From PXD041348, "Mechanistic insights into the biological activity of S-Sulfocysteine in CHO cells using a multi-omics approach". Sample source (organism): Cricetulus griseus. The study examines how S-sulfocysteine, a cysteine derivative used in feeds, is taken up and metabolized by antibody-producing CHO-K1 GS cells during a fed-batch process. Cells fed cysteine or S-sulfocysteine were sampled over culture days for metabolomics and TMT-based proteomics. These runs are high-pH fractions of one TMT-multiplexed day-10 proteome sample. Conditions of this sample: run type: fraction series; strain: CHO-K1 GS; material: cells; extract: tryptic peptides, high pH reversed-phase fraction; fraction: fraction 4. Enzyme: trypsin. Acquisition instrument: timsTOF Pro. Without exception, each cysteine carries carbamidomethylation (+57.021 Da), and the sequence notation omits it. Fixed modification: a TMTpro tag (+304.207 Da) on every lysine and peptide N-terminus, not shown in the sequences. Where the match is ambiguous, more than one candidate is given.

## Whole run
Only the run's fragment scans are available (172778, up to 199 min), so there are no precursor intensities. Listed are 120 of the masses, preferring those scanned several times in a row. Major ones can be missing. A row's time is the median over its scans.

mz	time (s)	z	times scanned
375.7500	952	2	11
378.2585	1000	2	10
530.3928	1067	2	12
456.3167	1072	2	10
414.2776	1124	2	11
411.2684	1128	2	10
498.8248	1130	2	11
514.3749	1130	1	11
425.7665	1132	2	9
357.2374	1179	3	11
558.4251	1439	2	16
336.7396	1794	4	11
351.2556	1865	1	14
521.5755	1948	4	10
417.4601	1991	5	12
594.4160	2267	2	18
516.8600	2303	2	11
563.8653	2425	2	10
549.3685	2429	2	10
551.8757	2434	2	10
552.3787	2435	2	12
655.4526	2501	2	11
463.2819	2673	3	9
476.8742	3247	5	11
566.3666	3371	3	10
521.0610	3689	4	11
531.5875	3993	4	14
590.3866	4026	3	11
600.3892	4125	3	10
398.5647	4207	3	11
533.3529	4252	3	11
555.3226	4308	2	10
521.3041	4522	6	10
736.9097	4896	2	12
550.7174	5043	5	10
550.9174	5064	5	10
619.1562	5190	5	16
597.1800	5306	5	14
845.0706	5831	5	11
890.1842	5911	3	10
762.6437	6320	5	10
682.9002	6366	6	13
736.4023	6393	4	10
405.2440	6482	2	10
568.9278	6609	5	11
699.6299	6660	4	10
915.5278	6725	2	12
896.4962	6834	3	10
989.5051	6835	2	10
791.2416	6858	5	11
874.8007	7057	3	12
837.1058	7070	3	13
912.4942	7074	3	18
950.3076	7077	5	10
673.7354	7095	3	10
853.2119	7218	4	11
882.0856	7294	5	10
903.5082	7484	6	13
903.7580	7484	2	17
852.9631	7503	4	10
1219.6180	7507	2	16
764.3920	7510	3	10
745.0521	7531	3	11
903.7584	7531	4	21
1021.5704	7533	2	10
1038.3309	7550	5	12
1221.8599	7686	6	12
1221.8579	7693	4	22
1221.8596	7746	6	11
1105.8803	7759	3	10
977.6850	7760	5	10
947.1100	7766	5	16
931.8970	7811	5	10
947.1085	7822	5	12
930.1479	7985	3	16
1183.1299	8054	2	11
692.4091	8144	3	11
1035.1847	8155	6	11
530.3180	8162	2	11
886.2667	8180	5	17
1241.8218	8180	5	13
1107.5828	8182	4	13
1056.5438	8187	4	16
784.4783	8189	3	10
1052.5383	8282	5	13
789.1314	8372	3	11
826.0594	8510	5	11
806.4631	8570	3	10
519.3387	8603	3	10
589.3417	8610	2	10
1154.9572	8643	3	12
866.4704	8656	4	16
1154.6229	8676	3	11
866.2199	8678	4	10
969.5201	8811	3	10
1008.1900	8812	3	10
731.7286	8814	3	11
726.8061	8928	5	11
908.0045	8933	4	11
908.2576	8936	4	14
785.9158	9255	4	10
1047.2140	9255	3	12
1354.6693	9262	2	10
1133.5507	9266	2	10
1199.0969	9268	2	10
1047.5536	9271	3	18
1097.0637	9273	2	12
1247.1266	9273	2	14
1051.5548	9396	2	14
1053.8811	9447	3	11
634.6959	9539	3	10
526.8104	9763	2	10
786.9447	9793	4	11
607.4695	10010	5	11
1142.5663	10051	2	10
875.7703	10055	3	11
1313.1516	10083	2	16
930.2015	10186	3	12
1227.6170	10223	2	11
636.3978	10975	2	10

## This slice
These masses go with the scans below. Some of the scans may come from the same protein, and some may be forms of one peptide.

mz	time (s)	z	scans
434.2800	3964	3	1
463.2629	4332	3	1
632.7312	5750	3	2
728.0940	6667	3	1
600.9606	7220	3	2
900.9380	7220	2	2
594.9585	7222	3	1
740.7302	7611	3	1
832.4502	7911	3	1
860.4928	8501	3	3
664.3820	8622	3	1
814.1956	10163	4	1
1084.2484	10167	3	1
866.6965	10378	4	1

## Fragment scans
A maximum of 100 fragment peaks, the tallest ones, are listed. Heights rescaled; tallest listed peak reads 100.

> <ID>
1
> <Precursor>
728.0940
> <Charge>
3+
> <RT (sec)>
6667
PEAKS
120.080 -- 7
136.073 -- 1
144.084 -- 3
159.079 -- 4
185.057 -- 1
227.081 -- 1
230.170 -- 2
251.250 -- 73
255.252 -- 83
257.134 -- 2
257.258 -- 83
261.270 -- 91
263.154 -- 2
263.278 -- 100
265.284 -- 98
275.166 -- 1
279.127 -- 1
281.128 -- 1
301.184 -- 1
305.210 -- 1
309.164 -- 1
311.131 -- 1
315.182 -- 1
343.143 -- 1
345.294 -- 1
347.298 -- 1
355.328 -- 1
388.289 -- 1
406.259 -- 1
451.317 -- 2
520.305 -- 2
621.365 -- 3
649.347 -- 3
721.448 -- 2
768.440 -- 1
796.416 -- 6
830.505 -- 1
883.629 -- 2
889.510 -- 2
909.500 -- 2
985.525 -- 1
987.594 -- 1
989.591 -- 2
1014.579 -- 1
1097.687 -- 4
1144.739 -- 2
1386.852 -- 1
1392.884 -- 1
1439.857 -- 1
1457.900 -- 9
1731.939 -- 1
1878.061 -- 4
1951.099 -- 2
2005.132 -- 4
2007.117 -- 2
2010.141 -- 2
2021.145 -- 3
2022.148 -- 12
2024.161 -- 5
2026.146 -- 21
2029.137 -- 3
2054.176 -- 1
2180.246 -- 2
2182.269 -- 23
Possible identities:
1) TNEFLENFKK (0.90)
Matched peaks: 451.317 is y1, 883.629 is y2, 1144.739 is y4, 1386.852 is y6, 406.259 is b1, 520.305 is b2, 649.347 is b3, 796.416 is b4, 909.500 is b5, 1731.939 is b9, 621.365 is a3, 2182.269 is p, 120.080 is immonium F

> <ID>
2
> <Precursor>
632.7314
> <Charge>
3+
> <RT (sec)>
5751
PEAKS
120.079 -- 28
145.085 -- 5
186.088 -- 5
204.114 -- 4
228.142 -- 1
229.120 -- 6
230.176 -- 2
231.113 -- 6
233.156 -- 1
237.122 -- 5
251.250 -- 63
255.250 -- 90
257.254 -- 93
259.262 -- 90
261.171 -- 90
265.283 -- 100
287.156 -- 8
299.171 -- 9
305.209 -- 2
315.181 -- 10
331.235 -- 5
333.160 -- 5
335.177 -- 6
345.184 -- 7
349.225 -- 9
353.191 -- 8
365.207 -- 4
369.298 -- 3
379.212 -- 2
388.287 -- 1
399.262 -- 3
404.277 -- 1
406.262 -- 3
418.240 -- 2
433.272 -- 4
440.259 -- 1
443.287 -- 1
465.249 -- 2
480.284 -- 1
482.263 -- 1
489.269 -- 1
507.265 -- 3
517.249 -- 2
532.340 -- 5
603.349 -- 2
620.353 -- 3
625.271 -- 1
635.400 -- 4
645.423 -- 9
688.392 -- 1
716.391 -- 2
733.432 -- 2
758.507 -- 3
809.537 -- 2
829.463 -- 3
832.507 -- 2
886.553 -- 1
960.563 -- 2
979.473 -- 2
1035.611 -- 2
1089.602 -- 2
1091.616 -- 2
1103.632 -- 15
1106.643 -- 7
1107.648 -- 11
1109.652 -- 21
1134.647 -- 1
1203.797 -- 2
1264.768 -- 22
Possible identities: not identified
Seems to contain ions of: QVIIQGFR, charge 2, m/z 632.89; its peaks: 379.212 is y3, 507.265 is y4, 532.340 is b2, 620.353 is y5, 645.423 is b3, 733.432 is y6, 758.507 is b4, 832.507 is y7

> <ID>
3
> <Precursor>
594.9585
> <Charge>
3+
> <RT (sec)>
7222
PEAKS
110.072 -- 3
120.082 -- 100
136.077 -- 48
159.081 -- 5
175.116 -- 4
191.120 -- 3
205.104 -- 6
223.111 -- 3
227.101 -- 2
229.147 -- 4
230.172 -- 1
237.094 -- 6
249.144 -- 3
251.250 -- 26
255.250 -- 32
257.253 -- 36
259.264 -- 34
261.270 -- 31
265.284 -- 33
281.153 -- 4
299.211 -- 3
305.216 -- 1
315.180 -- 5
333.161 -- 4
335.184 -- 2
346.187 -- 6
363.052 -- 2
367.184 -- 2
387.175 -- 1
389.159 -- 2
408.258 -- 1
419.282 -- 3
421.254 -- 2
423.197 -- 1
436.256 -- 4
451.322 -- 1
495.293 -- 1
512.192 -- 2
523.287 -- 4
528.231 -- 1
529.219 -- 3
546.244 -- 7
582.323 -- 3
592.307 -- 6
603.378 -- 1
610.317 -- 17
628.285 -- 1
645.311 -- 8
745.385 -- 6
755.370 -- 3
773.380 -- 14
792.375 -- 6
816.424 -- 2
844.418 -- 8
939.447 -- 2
Possible identities:
1) MSSYAFFVQT[Dehydrated]CR (0.85)
Matched peaks: 175.116 is y1, 546.244 is y4, 645.311 is y5, 792.375 is y6, 939.447 is y7, 436.256 is b1, 523.287 is b2, 610.317 is b3, 773.380 is b4, 844.418 is b5, 528.231 is y4-H2O, 529.219 is y4-NH3, 628.285 is y5-NH3, 592.307 is b3-H2O, 755.370 is b4-H2O, 408.258 is a1, 495.293 is a2, 582.323 is a3, 745.385 is a4, 816.424 is a5, 120.082 is immonium F, 136.077 is immonium Y, 305.216 is whole tag

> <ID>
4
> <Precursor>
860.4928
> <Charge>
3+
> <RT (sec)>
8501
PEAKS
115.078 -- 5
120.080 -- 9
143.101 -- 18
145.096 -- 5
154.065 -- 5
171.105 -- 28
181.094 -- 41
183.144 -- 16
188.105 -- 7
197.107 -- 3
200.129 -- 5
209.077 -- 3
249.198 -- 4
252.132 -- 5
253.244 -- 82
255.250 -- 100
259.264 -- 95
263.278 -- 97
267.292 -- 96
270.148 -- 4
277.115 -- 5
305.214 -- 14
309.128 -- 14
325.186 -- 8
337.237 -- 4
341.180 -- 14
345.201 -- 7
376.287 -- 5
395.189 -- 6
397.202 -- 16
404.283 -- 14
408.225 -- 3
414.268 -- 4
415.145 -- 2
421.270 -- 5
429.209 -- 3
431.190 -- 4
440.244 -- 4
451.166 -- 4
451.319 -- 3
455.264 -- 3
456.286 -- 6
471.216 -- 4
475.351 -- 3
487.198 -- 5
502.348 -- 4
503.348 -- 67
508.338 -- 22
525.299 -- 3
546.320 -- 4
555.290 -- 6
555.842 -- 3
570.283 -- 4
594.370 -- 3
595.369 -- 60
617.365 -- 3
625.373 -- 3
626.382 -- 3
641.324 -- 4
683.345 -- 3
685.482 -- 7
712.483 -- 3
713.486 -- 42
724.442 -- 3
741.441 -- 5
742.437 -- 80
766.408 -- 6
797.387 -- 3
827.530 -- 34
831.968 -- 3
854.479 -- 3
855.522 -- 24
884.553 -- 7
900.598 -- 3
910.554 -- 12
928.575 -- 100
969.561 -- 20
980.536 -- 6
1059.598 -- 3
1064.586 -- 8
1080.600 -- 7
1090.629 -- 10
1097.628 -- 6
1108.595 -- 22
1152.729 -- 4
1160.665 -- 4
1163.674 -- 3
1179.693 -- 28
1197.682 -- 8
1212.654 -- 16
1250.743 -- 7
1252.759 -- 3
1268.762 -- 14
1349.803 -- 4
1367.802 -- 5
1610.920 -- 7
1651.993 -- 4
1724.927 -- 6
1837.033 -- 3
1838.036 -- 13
Possible identities:
1) VVPINTPTAAVDQNLFSGK (0.99)
Matched peaks: 451.319 is y1, 508.338 is y2, 595.369 is y3, 742.437 is y4, 855.522 is y5, 969.561 is y6, 1097.628 is y7, 1212.654 is y8, 404.283 is b1, 503.348 is b2, 713.486 is b4, 827.530 is b5, 928.575 is b6, 1268.762 is b10, 1367.802 is b11, 1610.920 is b13, 1724.927 is b14, 1838.036 is b15, 724.442 is y4-H2O, 1080.600 is y7-NH3, 910.554 is b6-H2O, 1179.693 is b9-H2O, 1250.743 is b10-H2O, 1349.803 is b11-H2O, 376.287 is a1, 475.351 is a2, 854.479 is p-H2O³⁺, 325.186 is int(PIN), 341.180 is int(PTAA), 471.216 is int(DQNL), 120.080 is immonium F, 305.214 is whole tag

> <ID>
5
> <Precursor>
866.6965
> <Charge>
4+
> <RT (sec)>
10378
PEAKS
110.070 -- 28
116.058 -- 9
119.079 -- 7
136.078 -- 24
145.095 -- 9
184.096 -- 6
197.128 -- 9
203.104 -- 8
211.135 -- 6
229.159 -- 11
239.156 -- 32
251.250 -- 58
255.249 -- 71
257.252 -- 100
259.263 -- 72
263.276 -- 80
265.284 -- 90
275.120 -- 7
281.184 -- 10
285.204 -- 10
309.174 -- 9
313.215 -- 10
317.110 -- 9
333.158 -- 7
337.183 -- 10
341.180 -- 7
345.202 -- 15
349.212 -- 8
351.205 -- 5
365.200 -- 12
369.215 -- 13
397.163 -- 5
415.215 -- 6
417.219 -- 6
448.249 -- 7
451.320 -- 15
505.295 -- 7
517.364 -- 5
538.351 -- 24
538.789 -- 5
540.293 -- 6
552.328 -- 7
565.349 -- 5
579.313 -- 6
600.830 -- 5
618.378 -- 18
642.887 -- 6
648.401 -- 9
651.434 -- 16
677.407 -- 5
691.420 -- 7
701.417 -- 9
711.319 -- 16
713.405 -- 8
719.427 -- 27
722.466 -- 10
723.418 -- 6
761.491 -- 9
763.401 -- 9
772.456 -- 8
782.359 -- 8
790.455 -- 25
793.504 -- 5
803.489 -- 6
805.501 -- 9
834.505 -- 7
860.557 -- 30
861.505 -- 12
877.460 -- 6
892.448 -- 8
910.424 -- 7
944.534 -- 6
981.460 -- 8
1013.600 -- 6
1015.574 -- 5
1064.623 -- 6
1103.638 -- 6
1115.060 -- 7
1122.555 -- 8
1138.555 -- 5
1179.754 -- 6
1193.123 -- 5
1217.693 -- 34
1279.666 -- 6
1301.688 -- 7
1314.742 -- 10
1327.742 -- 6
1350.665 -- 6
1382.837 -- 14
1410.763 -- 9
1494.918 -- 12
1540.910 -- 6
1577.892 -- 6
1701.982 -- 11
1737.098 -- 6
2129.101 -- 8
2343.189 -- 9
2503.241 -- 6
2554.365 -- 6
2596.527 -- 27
Possible identities:
1) EAITAATCLTEALVDHLNVGVAQAYMNQR (0.90)
Matched peaks: 417.219 is y3, 711.319 is y5, 782.359 is y6, 910.424 is y7, 981.460 is y8, 1350.665 is y12, 1115.060 is y20²⁺, 505.295 is b2, 618.378 is b3, 719.427 is b4, 790.455 is b5, 861.505 is b6, 2554.365 is b22, 701.417 is b4-H2O, 772.456 is b5-H2O, 944.534 is b7-H2O, 110.070 is immonium H, 136.078 is immonium Y

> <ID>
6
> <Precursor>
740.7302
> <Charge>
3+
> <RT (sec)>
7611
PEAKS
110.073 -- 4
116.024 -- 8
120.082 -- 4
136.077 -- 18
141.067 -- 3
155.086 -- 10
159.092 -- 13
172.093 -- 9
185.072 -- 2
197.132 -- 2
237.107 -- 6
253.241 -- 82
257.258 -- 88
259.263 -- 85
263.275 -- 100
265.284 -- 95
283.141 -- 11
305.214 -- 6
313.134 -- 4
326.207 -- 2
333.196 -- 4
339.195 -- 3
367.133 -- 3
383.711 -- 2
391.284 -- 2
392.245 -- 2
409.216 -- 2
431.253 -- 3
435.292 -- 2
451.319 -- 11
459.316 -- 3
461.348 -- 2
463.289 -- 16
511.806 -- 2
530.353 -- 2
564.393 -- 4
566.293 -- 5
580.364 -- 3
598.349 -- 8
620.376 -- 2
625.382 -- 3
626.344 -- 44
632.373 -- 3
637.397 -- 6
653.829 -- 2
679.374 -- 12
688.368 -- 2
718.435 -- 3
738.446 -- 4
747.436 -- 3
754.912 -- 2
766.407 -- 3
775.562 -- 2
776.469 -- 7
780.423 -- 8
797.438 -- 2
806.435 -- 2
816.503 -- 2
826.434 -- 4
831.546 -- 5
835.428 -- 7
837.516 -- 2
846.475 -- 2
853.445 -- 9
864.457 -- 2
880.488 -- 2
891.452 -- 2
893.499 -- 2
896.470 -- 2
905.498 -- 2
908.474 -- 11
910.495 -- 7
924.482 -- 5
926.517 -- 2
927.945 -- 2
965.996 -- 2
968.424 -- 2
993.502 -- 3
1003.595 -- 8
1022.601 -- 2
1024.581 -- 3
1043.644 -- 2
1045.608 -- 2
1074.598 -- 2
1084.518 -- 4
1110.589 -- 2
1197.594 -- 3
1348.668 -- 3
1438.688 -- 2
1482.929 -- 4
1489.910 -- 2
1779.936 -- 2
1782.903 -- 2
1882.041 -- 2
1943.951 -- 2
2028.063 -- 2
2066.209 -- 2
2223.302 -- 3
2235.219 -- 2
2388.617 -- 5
Possible identities:
1) CTLSSACLIGDTWK (0.90)
Matched peaks: 451.319 is y1, 637.397 is y2, 738.446 is y3, 910.495 is y5, 566.293 is b2, 679.374 is b3, 766.407 is b4, 853.445 is b5, 924.482 is b6, 1084.518 is b7, 1197.594 is b8, 620.376 is y2-NH3, 835.428 is b5-H2O, 1110.589 is p²⁺, 159.092 is immonium W, 305.214 is whole tag

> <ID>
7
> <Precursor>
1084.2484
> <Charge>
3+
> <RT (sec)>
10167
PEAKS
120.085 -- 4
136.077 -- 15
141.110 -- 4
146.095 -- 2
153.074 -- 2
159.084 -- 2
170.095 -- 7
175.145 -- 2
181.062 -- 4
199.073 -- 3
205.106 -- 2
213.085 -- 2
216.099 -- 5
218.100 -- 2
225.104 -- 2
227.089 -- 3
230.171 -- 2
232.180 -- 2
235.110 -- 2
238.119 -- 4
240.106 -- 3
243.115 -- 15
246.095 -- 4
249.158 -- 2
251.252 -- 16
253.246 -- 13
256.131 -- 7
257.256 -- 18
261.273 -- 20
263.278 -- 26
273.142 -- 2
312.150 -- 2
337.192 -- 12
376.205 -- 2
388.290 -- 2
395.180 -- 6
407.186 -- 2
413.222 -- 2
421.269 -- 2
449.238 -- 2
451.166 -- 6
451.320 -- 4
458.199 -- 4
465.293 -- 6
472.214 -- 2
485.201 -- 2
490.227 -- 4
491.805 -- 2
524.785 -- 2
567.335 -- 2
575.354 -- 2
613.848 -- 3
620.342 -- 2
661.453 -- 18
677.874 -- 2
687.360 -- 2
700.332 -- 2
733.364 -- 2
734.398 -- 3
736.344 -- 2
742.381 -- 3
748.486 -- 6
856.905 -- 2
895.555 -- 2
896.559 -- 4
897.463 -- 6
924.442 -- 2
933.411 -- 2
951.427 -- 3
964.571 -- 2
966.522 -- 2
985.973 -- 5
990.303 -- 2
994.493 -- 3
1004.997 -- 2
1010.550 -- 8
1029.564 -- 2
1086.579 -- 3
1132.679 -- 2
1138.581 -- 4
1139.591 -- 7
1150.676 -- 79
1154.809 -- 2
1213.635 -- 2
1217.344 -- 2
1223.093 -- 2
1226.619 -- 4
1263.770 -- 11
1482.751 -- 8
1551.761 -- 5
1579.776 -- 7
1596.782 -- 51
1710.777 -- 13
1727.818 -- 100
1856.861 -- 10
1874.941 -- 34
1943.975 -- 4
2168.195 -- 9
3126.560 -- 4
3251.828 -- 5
Possible identities:
1) ESVNYLESQQNMFLIPASFSPLK (0.99)
Matched peaks: 451.320 is y1, 661.453 is y3, 748.486 is y4, 895.555 is y5, 491.805 is y6²⁺, 1150.676 is y8, 1263.770 is y9, 734.398 is b4, 897.463 is b5, 1010.550 is b6, 1139.591 is b7, 1226.619 is b8, 1482.751 is b10, 1596.782 is b11, 1727.818 is b12, 964.571 is y6-H2O, 1132.679 is y8-H2O, 567.335 is y8-NH3²⁺, 1579.776 is b11-NH3, 1710.777 is b12-NH3, 1856.861 is b13-H2O, 216.099 is int(SQ), 238.119 is int(PAS-H2O), 256.131 is int(PAS), 458.199 is int(SQQN), 490.227 is int(PASFS), 136.077 is immonium Y

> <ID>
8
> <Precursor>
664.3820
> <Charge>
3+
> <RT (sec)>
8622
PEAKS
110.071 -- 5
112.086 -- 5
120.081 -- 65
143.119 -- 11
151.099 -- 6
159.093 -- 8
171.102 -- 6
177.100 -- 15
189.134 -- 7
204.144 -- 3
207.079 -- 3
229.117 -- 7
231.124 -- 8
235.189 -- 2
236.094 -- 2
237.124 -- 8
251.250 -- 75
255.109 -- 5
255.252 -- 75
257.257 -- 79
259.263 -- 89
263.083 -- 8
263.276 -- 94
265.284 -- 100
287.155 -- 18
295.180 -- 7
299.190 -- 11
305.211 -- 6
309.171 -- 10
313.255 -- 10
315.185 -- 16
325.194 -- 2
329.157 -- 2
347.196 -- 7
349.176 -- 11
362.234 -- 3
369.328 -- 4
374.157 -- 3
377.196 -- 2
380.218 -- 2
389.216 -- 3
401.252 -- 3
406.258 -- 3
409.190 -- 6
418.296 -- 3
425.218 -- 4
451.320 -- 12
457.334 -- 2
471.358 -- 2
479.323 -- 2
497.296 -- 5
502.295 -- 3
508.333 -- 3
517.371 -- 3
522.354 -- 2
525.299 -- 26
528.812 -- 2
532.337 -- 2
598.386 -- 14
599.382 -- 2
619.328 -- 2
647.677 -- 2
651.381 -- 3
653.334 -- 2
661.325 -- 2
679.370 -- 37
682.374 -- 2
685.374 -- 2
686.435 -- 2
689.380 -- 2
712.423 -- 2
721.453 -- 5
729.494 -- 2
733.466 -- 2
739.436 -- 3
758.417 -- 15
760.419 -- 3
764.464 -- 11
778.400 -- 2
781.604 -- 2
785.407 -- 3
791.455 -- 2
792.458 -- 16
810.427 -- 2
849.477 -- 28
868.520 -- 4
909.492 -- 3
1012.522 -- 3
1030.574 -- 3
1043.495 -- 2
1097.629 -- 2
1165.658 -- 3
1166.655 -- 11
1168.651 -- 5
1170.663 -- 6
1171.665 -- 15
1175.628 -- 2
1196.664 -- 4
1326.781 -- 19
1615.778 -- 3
Possible identities:
1) GYPGLGISALCFK (0.99)
Matched peaks: 451.320 is y1, 598.386 is y2, 758.417 is y3, 362.234 is b1, 525.299 is b2, 679.370 is b4, 792.458 is b5, 849.477 is b6, 497.296 is a2, 651.381 is a4, 764.464 is a5, 120.081 is immonium F, 305.211 is whole tag
Probably co-isolated: LVFGFLNGR, charge 2, m/z 663.90; its peaks: 721.453 is b4, 810.427 is y7, 868.520 is b5, 909.492 is y8

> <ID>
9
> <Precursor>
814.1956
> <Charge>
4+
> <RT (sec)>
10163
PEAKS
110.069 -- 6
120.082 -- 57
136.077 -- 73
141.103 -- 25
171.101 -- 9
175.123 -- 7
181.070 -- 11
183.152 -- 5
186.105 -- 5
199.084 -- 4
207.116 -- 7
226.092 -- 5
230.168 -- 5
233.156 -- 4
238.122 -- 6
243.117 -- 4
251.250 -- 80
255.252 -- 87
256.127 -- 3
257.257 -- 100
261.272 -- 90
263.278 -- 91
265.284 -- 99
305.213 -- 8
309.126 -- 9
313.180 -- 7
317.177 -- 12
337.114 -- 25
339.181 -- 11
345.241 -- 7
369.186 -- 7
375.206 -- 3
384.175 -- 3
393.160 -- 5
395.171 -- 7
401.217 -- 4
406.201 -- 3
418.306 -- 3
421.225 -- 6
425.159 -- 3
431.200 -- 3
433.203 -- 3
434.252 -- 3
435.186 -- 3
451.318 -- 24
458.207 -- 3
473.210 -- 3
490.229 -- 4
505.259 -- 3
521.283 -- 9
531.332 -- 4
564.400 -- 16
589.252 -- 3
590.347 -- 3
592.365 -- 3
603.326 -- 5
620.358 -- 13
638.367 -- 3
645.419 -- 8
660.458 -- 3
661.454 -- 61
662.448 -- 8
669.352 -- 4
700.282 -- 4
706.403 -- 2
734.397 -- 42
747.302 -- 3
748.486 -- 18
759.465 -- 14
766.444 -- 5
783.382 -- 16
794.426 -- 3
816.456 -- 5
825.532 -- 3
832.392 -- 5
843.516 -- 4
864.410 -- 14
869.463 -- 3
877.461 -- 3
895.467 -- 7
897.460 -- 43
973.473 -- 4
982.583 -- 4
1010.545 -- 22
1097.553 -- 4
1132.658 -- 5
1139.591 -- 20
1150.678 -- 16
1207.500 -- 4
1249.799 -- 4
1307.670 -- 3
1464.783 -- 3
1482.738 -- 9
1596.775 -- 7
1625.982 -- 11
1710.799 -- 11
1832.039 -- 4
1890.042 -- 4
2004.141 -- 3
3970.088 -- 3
Possible identities:
1) ESVNYLESQQNMFLIPASFSPLK with an M+3 precursor (0.99)
Matched peaks: 451.318 is y1, 564.400 is y2, 661.454 is y3, 748.486 is y4, 982.583 is y6, 1150.678 is y8, 434.252 is b1, 521.283 is b2, 620.358 is b3, 734.397 is b4, 897.460 is b5, 1010.545 is b6, 1139.591 is b7, 1482.738 is b10, 1596.775 is b11, 1132.658 is y8-H2O, 1307.670 is y20-NH3²⁺, 1710.799 is b12-NH3, 592.365 is a3, 706.403 is a4, 869.463 is a5, 256.127 is int(PAS), 393.160 is int(NMF), 490.229 is int(PASFS), 120.082 is immonium F, 136.077 is immonium Y, 305.213 is whole tag

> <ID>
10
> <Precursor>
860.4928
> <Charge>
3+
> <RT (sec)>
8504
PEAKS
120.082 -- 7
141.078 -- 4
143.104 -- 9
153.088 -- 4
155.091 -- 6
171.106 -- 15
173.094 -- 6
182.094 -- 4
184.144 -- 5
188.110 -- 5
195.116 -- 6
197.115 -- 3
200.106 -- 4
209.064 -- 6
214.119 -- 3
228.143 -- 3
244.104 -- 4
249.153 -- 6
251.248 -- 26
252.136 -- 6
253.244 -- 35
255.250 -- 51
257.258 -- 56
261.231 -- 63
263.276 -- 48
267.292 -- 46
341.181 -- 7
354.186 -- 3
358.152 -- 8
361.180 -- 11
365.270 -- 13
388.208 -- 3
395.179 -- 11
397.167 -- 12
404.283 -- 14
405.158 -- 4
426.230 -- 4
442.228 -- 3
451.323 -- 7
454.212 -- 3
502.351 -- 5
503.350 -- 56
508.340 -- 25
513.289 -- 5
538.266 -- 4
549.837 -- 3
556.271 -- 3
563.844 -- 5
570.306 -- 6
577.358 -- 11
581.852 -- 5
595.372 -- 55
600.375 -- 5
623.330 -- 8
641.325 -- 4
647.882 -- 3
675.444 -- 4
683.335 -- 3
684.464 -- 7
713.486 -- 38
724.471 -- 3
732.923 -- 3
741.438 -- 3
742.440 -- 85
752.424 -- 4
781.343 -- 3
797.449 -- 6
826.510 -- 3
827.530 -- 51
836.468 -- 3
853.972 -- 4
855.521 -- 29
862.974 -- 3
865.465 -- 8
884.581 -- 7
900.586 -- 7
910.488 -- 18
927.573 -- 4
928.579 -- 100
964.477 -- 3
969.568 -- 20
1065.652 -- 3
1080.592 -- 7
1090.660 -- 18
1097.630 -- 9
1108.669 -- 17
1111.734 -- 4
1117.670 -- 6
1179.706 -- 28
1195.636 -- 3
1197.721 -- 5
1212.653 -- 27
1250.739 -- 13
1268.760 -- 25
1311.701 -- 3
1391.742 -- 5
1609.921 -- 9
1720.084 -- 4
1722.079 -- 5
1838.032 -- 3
Same precursor as scan 4 and at about the same time. The peaks in common include scan 4's y1, y2, y3, y4, y5, y6, y7 and y8.
Possible identities:
1) VVPINTPTAAVDQNLFSGK (0.99)
Matched peaks: 451.323 is y1, 508.340 is y2, 595.372 is y3, 742.440 is y4, 855.521 is y5, 969.568 is y6, 1097.630 is y7, 1212.653 is y8, 404.283 is b1, 503.350 is b2, 713.486 is b4, 827.530 is b5, 928.579 is b6, 1197.721 is b9, 1268.760 is b10, 1838.032 is b15, 577.358 is y3-H2O, 1080.592 is y7-NH3, 1195.636 is y8-NH3, 1108.669 is b8-H2O, 1179.706 is b9-H2O, 1250.739 is b10-H2O, 900.586 is a6, 341.181 is int(PTAA), 120.082 is immonium F

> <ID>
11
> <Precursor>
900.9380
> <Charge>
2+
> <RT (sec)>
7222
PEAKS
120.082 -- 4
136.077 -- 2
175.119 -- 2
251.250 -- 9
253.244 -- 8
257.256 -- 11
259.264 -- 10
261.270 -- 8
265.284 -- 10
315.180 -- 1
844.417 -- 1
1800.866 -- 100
Possible identities:
1) MSSYAFFVQTCR (0.60)
Matched peaks: 175.119 is y1, 844.417 is b5, 1800.866 is p, 120.082 is immonium F, 136.077 is immonium Y

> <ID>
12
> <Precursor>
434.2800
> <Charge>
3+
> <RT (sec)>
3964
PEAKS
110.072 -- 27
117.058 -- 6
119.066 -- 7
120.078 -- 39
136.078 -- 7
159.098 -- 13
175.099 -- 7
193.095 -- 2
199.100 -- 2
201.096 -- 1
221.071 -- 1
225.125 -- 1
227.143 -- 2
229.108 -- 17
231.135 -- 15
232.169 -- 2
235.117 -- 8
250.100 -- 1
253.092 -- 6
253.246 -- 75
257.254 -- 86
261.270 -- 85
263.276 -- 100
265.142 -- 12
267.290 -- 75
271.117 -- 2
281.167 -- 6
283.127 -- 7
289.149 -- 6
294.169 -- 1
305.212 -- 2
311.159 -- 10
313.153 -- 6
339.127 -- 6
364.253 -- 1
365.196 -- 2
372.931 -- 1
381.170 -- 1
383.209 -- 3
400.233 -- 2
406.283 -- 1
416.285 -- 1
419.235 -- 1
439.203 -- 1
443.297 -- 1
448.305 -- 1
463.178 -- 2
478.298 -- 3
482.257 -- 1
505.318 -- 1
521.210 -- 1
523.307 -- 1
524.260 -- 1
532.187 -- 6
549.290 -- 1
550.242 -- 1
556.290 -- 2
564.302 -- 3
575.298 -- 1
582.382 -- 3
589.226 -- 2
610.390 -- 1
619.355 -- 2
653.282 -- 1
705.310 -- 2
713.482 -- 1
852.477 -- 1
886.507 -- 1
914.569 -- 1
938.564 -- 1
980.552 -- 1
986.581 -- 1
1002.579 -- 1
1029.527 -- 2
Possible identities: unknown

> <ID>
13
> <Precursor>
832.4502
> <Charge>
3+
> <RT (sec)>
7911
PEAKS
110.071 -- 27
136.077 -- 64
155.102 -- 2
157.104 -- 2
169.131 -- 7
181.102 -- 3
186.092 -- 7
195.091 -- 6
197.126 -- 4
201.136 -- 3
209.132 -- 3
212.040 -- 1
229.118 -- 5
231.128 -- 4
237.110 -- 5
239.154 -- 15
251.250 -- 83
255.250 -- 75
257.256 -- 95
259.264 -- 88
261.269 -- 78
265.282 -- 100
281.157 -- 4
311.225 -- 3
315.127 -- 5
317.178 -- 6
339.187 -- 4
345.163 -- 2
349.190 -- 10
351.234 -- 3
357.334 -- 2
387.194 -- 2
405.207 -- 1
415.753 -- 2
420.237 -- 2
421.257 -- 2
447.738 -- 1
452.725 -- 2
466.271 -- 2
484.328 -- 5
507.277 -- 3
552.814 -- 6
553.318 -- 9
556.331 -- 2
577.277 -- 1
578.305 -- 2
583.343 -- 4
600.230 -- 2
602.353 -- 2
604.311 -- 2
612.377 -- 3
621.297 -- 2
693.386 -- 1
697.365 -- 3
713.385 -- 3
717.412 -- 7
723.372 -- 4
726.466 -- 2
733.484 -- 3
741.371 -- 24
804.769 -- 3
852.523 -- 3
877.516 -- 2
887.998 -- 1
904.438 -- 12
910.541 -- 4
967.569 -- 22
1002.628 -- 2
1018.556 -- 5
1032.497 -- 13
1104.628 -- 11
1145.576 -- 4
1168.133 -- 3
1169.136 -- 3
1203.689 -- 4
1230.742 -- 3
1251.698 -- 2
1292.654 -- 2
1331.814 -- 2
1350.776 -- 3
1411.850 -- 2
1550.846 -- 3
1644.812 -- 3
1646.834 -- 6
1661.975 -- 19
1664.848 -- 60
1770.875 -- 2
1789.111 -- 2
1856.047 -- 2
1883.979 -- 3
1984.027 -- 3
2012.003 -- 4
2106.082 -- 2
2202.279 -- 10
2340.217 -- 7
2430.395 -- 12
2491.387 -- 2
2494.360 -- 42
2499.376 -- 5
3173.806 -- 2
Possible identities:
1) DGTYYQLFVHGGQLQPVLR (0.99)
Matched peaks: 484.328 is y4, 612.377 is y5, 910.541 is y8, 967.569 is y9, 1104.628 is y10, 552.814 is y10²⁺, 1203.689 is y11, 602.353 is y11²⁺, 1350.776 is y12, 420.237 is b1, 578.305 is b3, 741.371 is b4, 904.438 is b5, 1032.497 is b6, 1145.576 is b7, 1292.654 is b8, 1770.875 is b13, 1883.979 is b14, 2012.003 is b15, 723.372 is b4-H2O, 1984.027 is a15, 110.071 is immonium H, 136.077 is immonium Y

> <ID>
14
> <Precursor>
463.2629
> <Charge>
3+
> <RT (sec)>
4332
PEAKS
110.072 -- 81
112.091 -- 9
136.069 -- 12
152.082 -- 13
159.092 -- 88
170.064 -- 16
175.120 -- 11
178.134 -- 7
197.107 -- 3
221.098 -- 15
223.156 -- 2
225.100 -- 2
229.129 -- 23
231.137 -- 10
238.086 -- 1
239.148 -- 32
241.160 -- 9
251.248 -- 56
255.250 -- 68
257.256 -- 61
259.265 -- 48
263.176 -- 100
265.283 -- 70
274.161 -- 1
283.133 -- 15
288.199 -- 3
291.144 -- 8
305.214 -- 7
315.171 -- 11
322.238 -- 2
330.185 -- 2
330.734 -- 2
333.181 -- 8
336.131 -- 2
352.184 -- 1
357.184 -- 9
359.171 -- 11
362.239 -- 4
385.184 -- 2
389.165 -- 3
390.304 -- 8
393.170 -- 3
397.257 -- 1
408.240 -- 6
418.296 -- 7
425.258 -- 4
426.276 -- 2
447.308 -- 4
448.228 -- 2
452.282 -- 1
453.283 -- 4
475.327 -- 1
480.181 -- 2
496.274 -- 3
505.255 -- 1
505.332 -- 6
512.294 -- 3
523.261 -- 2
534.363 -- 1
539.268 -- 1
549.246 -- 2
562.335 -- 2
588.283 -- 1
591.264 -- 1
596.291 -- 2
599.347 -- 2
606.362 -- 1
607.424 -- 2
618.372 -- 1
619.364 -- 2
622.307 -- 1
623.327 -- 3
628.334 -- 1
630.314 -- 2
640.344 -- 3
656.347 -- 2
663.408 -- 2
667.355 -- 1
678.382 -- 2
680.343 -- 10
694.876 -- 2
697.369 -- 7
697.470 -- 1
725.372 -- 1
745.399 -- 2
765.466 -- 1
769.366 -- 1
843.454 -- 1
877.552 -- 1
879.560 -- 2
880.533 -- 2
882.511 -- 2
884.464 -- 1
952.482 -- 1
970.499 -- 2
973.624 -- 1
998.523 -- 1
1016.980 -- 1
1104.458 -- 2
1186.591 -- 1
Possible identities:
1) ISWGQSHLR (0.99)
Matched peaks: 175.120 is y1, 288.199 is y2, 425.258 is y3, 512.294 is y4, 640.344 is y5, 697.369 is y6, 970.499 is y8, 418.296 is b1, 505.332 is b2, 408.240 is y3-NH3, 623.327 is y5-NH3, 680.343 is y6-NH3, 952.482 is y8-H2O, 390.304 is a1, 663.408 is a3, 110.072 is immonium H, 159.092 is immonium W, 305.214 is whole tag

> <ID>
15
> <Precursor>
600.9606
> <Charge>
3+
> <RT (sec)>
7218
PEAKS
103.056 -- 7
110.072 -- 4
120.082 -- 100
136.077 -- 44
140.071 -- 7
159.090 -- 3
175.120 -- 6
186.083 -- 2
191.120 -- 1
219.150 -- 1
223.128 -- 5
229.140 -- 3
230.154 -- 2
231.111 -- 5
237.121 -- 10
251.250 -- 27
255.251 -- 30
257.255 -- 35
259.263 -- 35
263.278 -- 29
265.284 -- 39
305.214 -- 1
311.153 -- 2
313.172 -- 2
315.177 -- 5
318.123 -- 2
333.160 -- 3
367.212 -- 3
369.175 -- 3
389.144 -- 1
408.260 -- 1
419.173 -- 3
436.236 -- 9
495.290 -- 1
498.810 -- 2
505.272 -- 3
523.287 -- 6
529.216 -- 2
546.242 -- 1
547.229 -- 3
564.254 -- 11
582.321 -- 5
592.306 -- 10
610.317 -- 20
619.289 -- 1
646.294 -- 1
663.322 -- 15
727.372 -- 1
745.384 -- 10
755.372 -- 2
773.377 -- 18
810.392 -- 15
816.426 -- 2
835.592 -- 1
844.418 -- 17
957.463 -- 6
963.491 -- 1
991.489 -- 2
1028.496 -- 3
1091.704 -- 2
Relative to scan 3, the neutral mass is about 18.01 Da heavier. The peaks in common include that scan's b2, b3, b4, b5 and y1. Shifted by that mass: scan 3's y4 to 564.254, y5 to 663.322, y6 to 810.392, y7 to 957.463.
Possible identities:
1) MSSYAFFVQTCR (0.99)
Matched peaks: 175.120 is y1, 564.254 is y4, 663.322 is y5, 810.392 is y6, 957.463 is y7, 1028.496 is y8, 523.287 is b2, 610.317 is b3, 773.377 is b4, 844.418 is b5, 991.489 is b6, 318.123 is y2-NH3, 419.173 is y3-NH3, 546.242 is y4-H2O, 547.229 is y4-NH3, 646.294 is y5-NH3, 505.272 is b2-H2O, 592.306 is b3-H2O, 755.372 is b4-H2O, 408.260 is a1, 495.290 is a2, 582.321 is a3, 745.384 is a4, 816.426 is a5, 963.491 is a6, 120.082 is immonium F, 136.077 is immonium Y, 305.214 is whole tag

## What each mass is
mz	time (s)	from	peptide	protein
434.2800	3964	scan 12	no label	-
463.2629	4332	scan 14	ISWGQSHLR	tRNA (34-2'-O)-methyltransferase regulator WDR6 (A0A061I0Q4)
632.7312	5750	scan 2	no label	-
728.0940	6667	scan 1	TNEFLENFKK	Nipsnap homolog 3B (A0A8C2MY18)
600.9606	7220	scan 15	MSSYAFFVQTCR	Hmgb1
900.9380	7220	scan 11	MSSYAFFVQTCR (uncertain)	Hmgb1, if the peptide is right
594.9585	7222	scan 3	MSSYAFFVQT[Dehydrated]CR	Hmgb1
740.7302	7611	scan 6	CTLSSACLIGDTWK	tRNA (34-2'-O)-methyltransferase regulator WDR6 (A0A061I0Q4)
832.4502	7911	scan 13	DGTYYQLFVHGGQLQPVLR	tRNA (34-2'-O)-methyltransferase regulator WDR6 (A0A061I0Q4)
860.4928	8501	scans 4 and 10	VVPINTPTAAVDQNLFSGK	tRNA (34-2'-O)-methyltransferase regulator WDR6 (A0A061I0Q4)
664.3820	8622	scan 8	GYPGLGISALCFK	tRNA (34-2'-O)-methyltransferase regulator WDR6 (A0A061I0Q4)
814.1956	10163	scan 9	ESVNYLESQQNMFLIPASFSPLK with an M+3 precursor	Nipsnap homolog 3B (A0A8C2MY18)
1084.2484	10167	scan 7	ESVNYLESQQNMFLIPASFSPLK	Nipsnap homolog 3B (A0A8C2MY18)
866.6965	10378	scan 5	EAITAATCLTEALVDHLNVGVAQAYMNQR	Bloc1s1

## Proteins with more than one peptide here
- Scans 1, 7 and 9: 2 peptides of Nipsnap homolog 3B (LOC100760938, A0A8C2MY18). These scans cover residues 49-58 and 225-247 of its 247 residues.
- Scans 4, 6, 8, 10, 13 and 14: 5 peptides of tRNA (34-2'-O)-methyltransferase regulator WDR6 (H671_4g13287, A0A061I0Q4). These scans cover residues 326-334, 387-400, 560-572, 648-666 and 817-835 of its 1290 residues.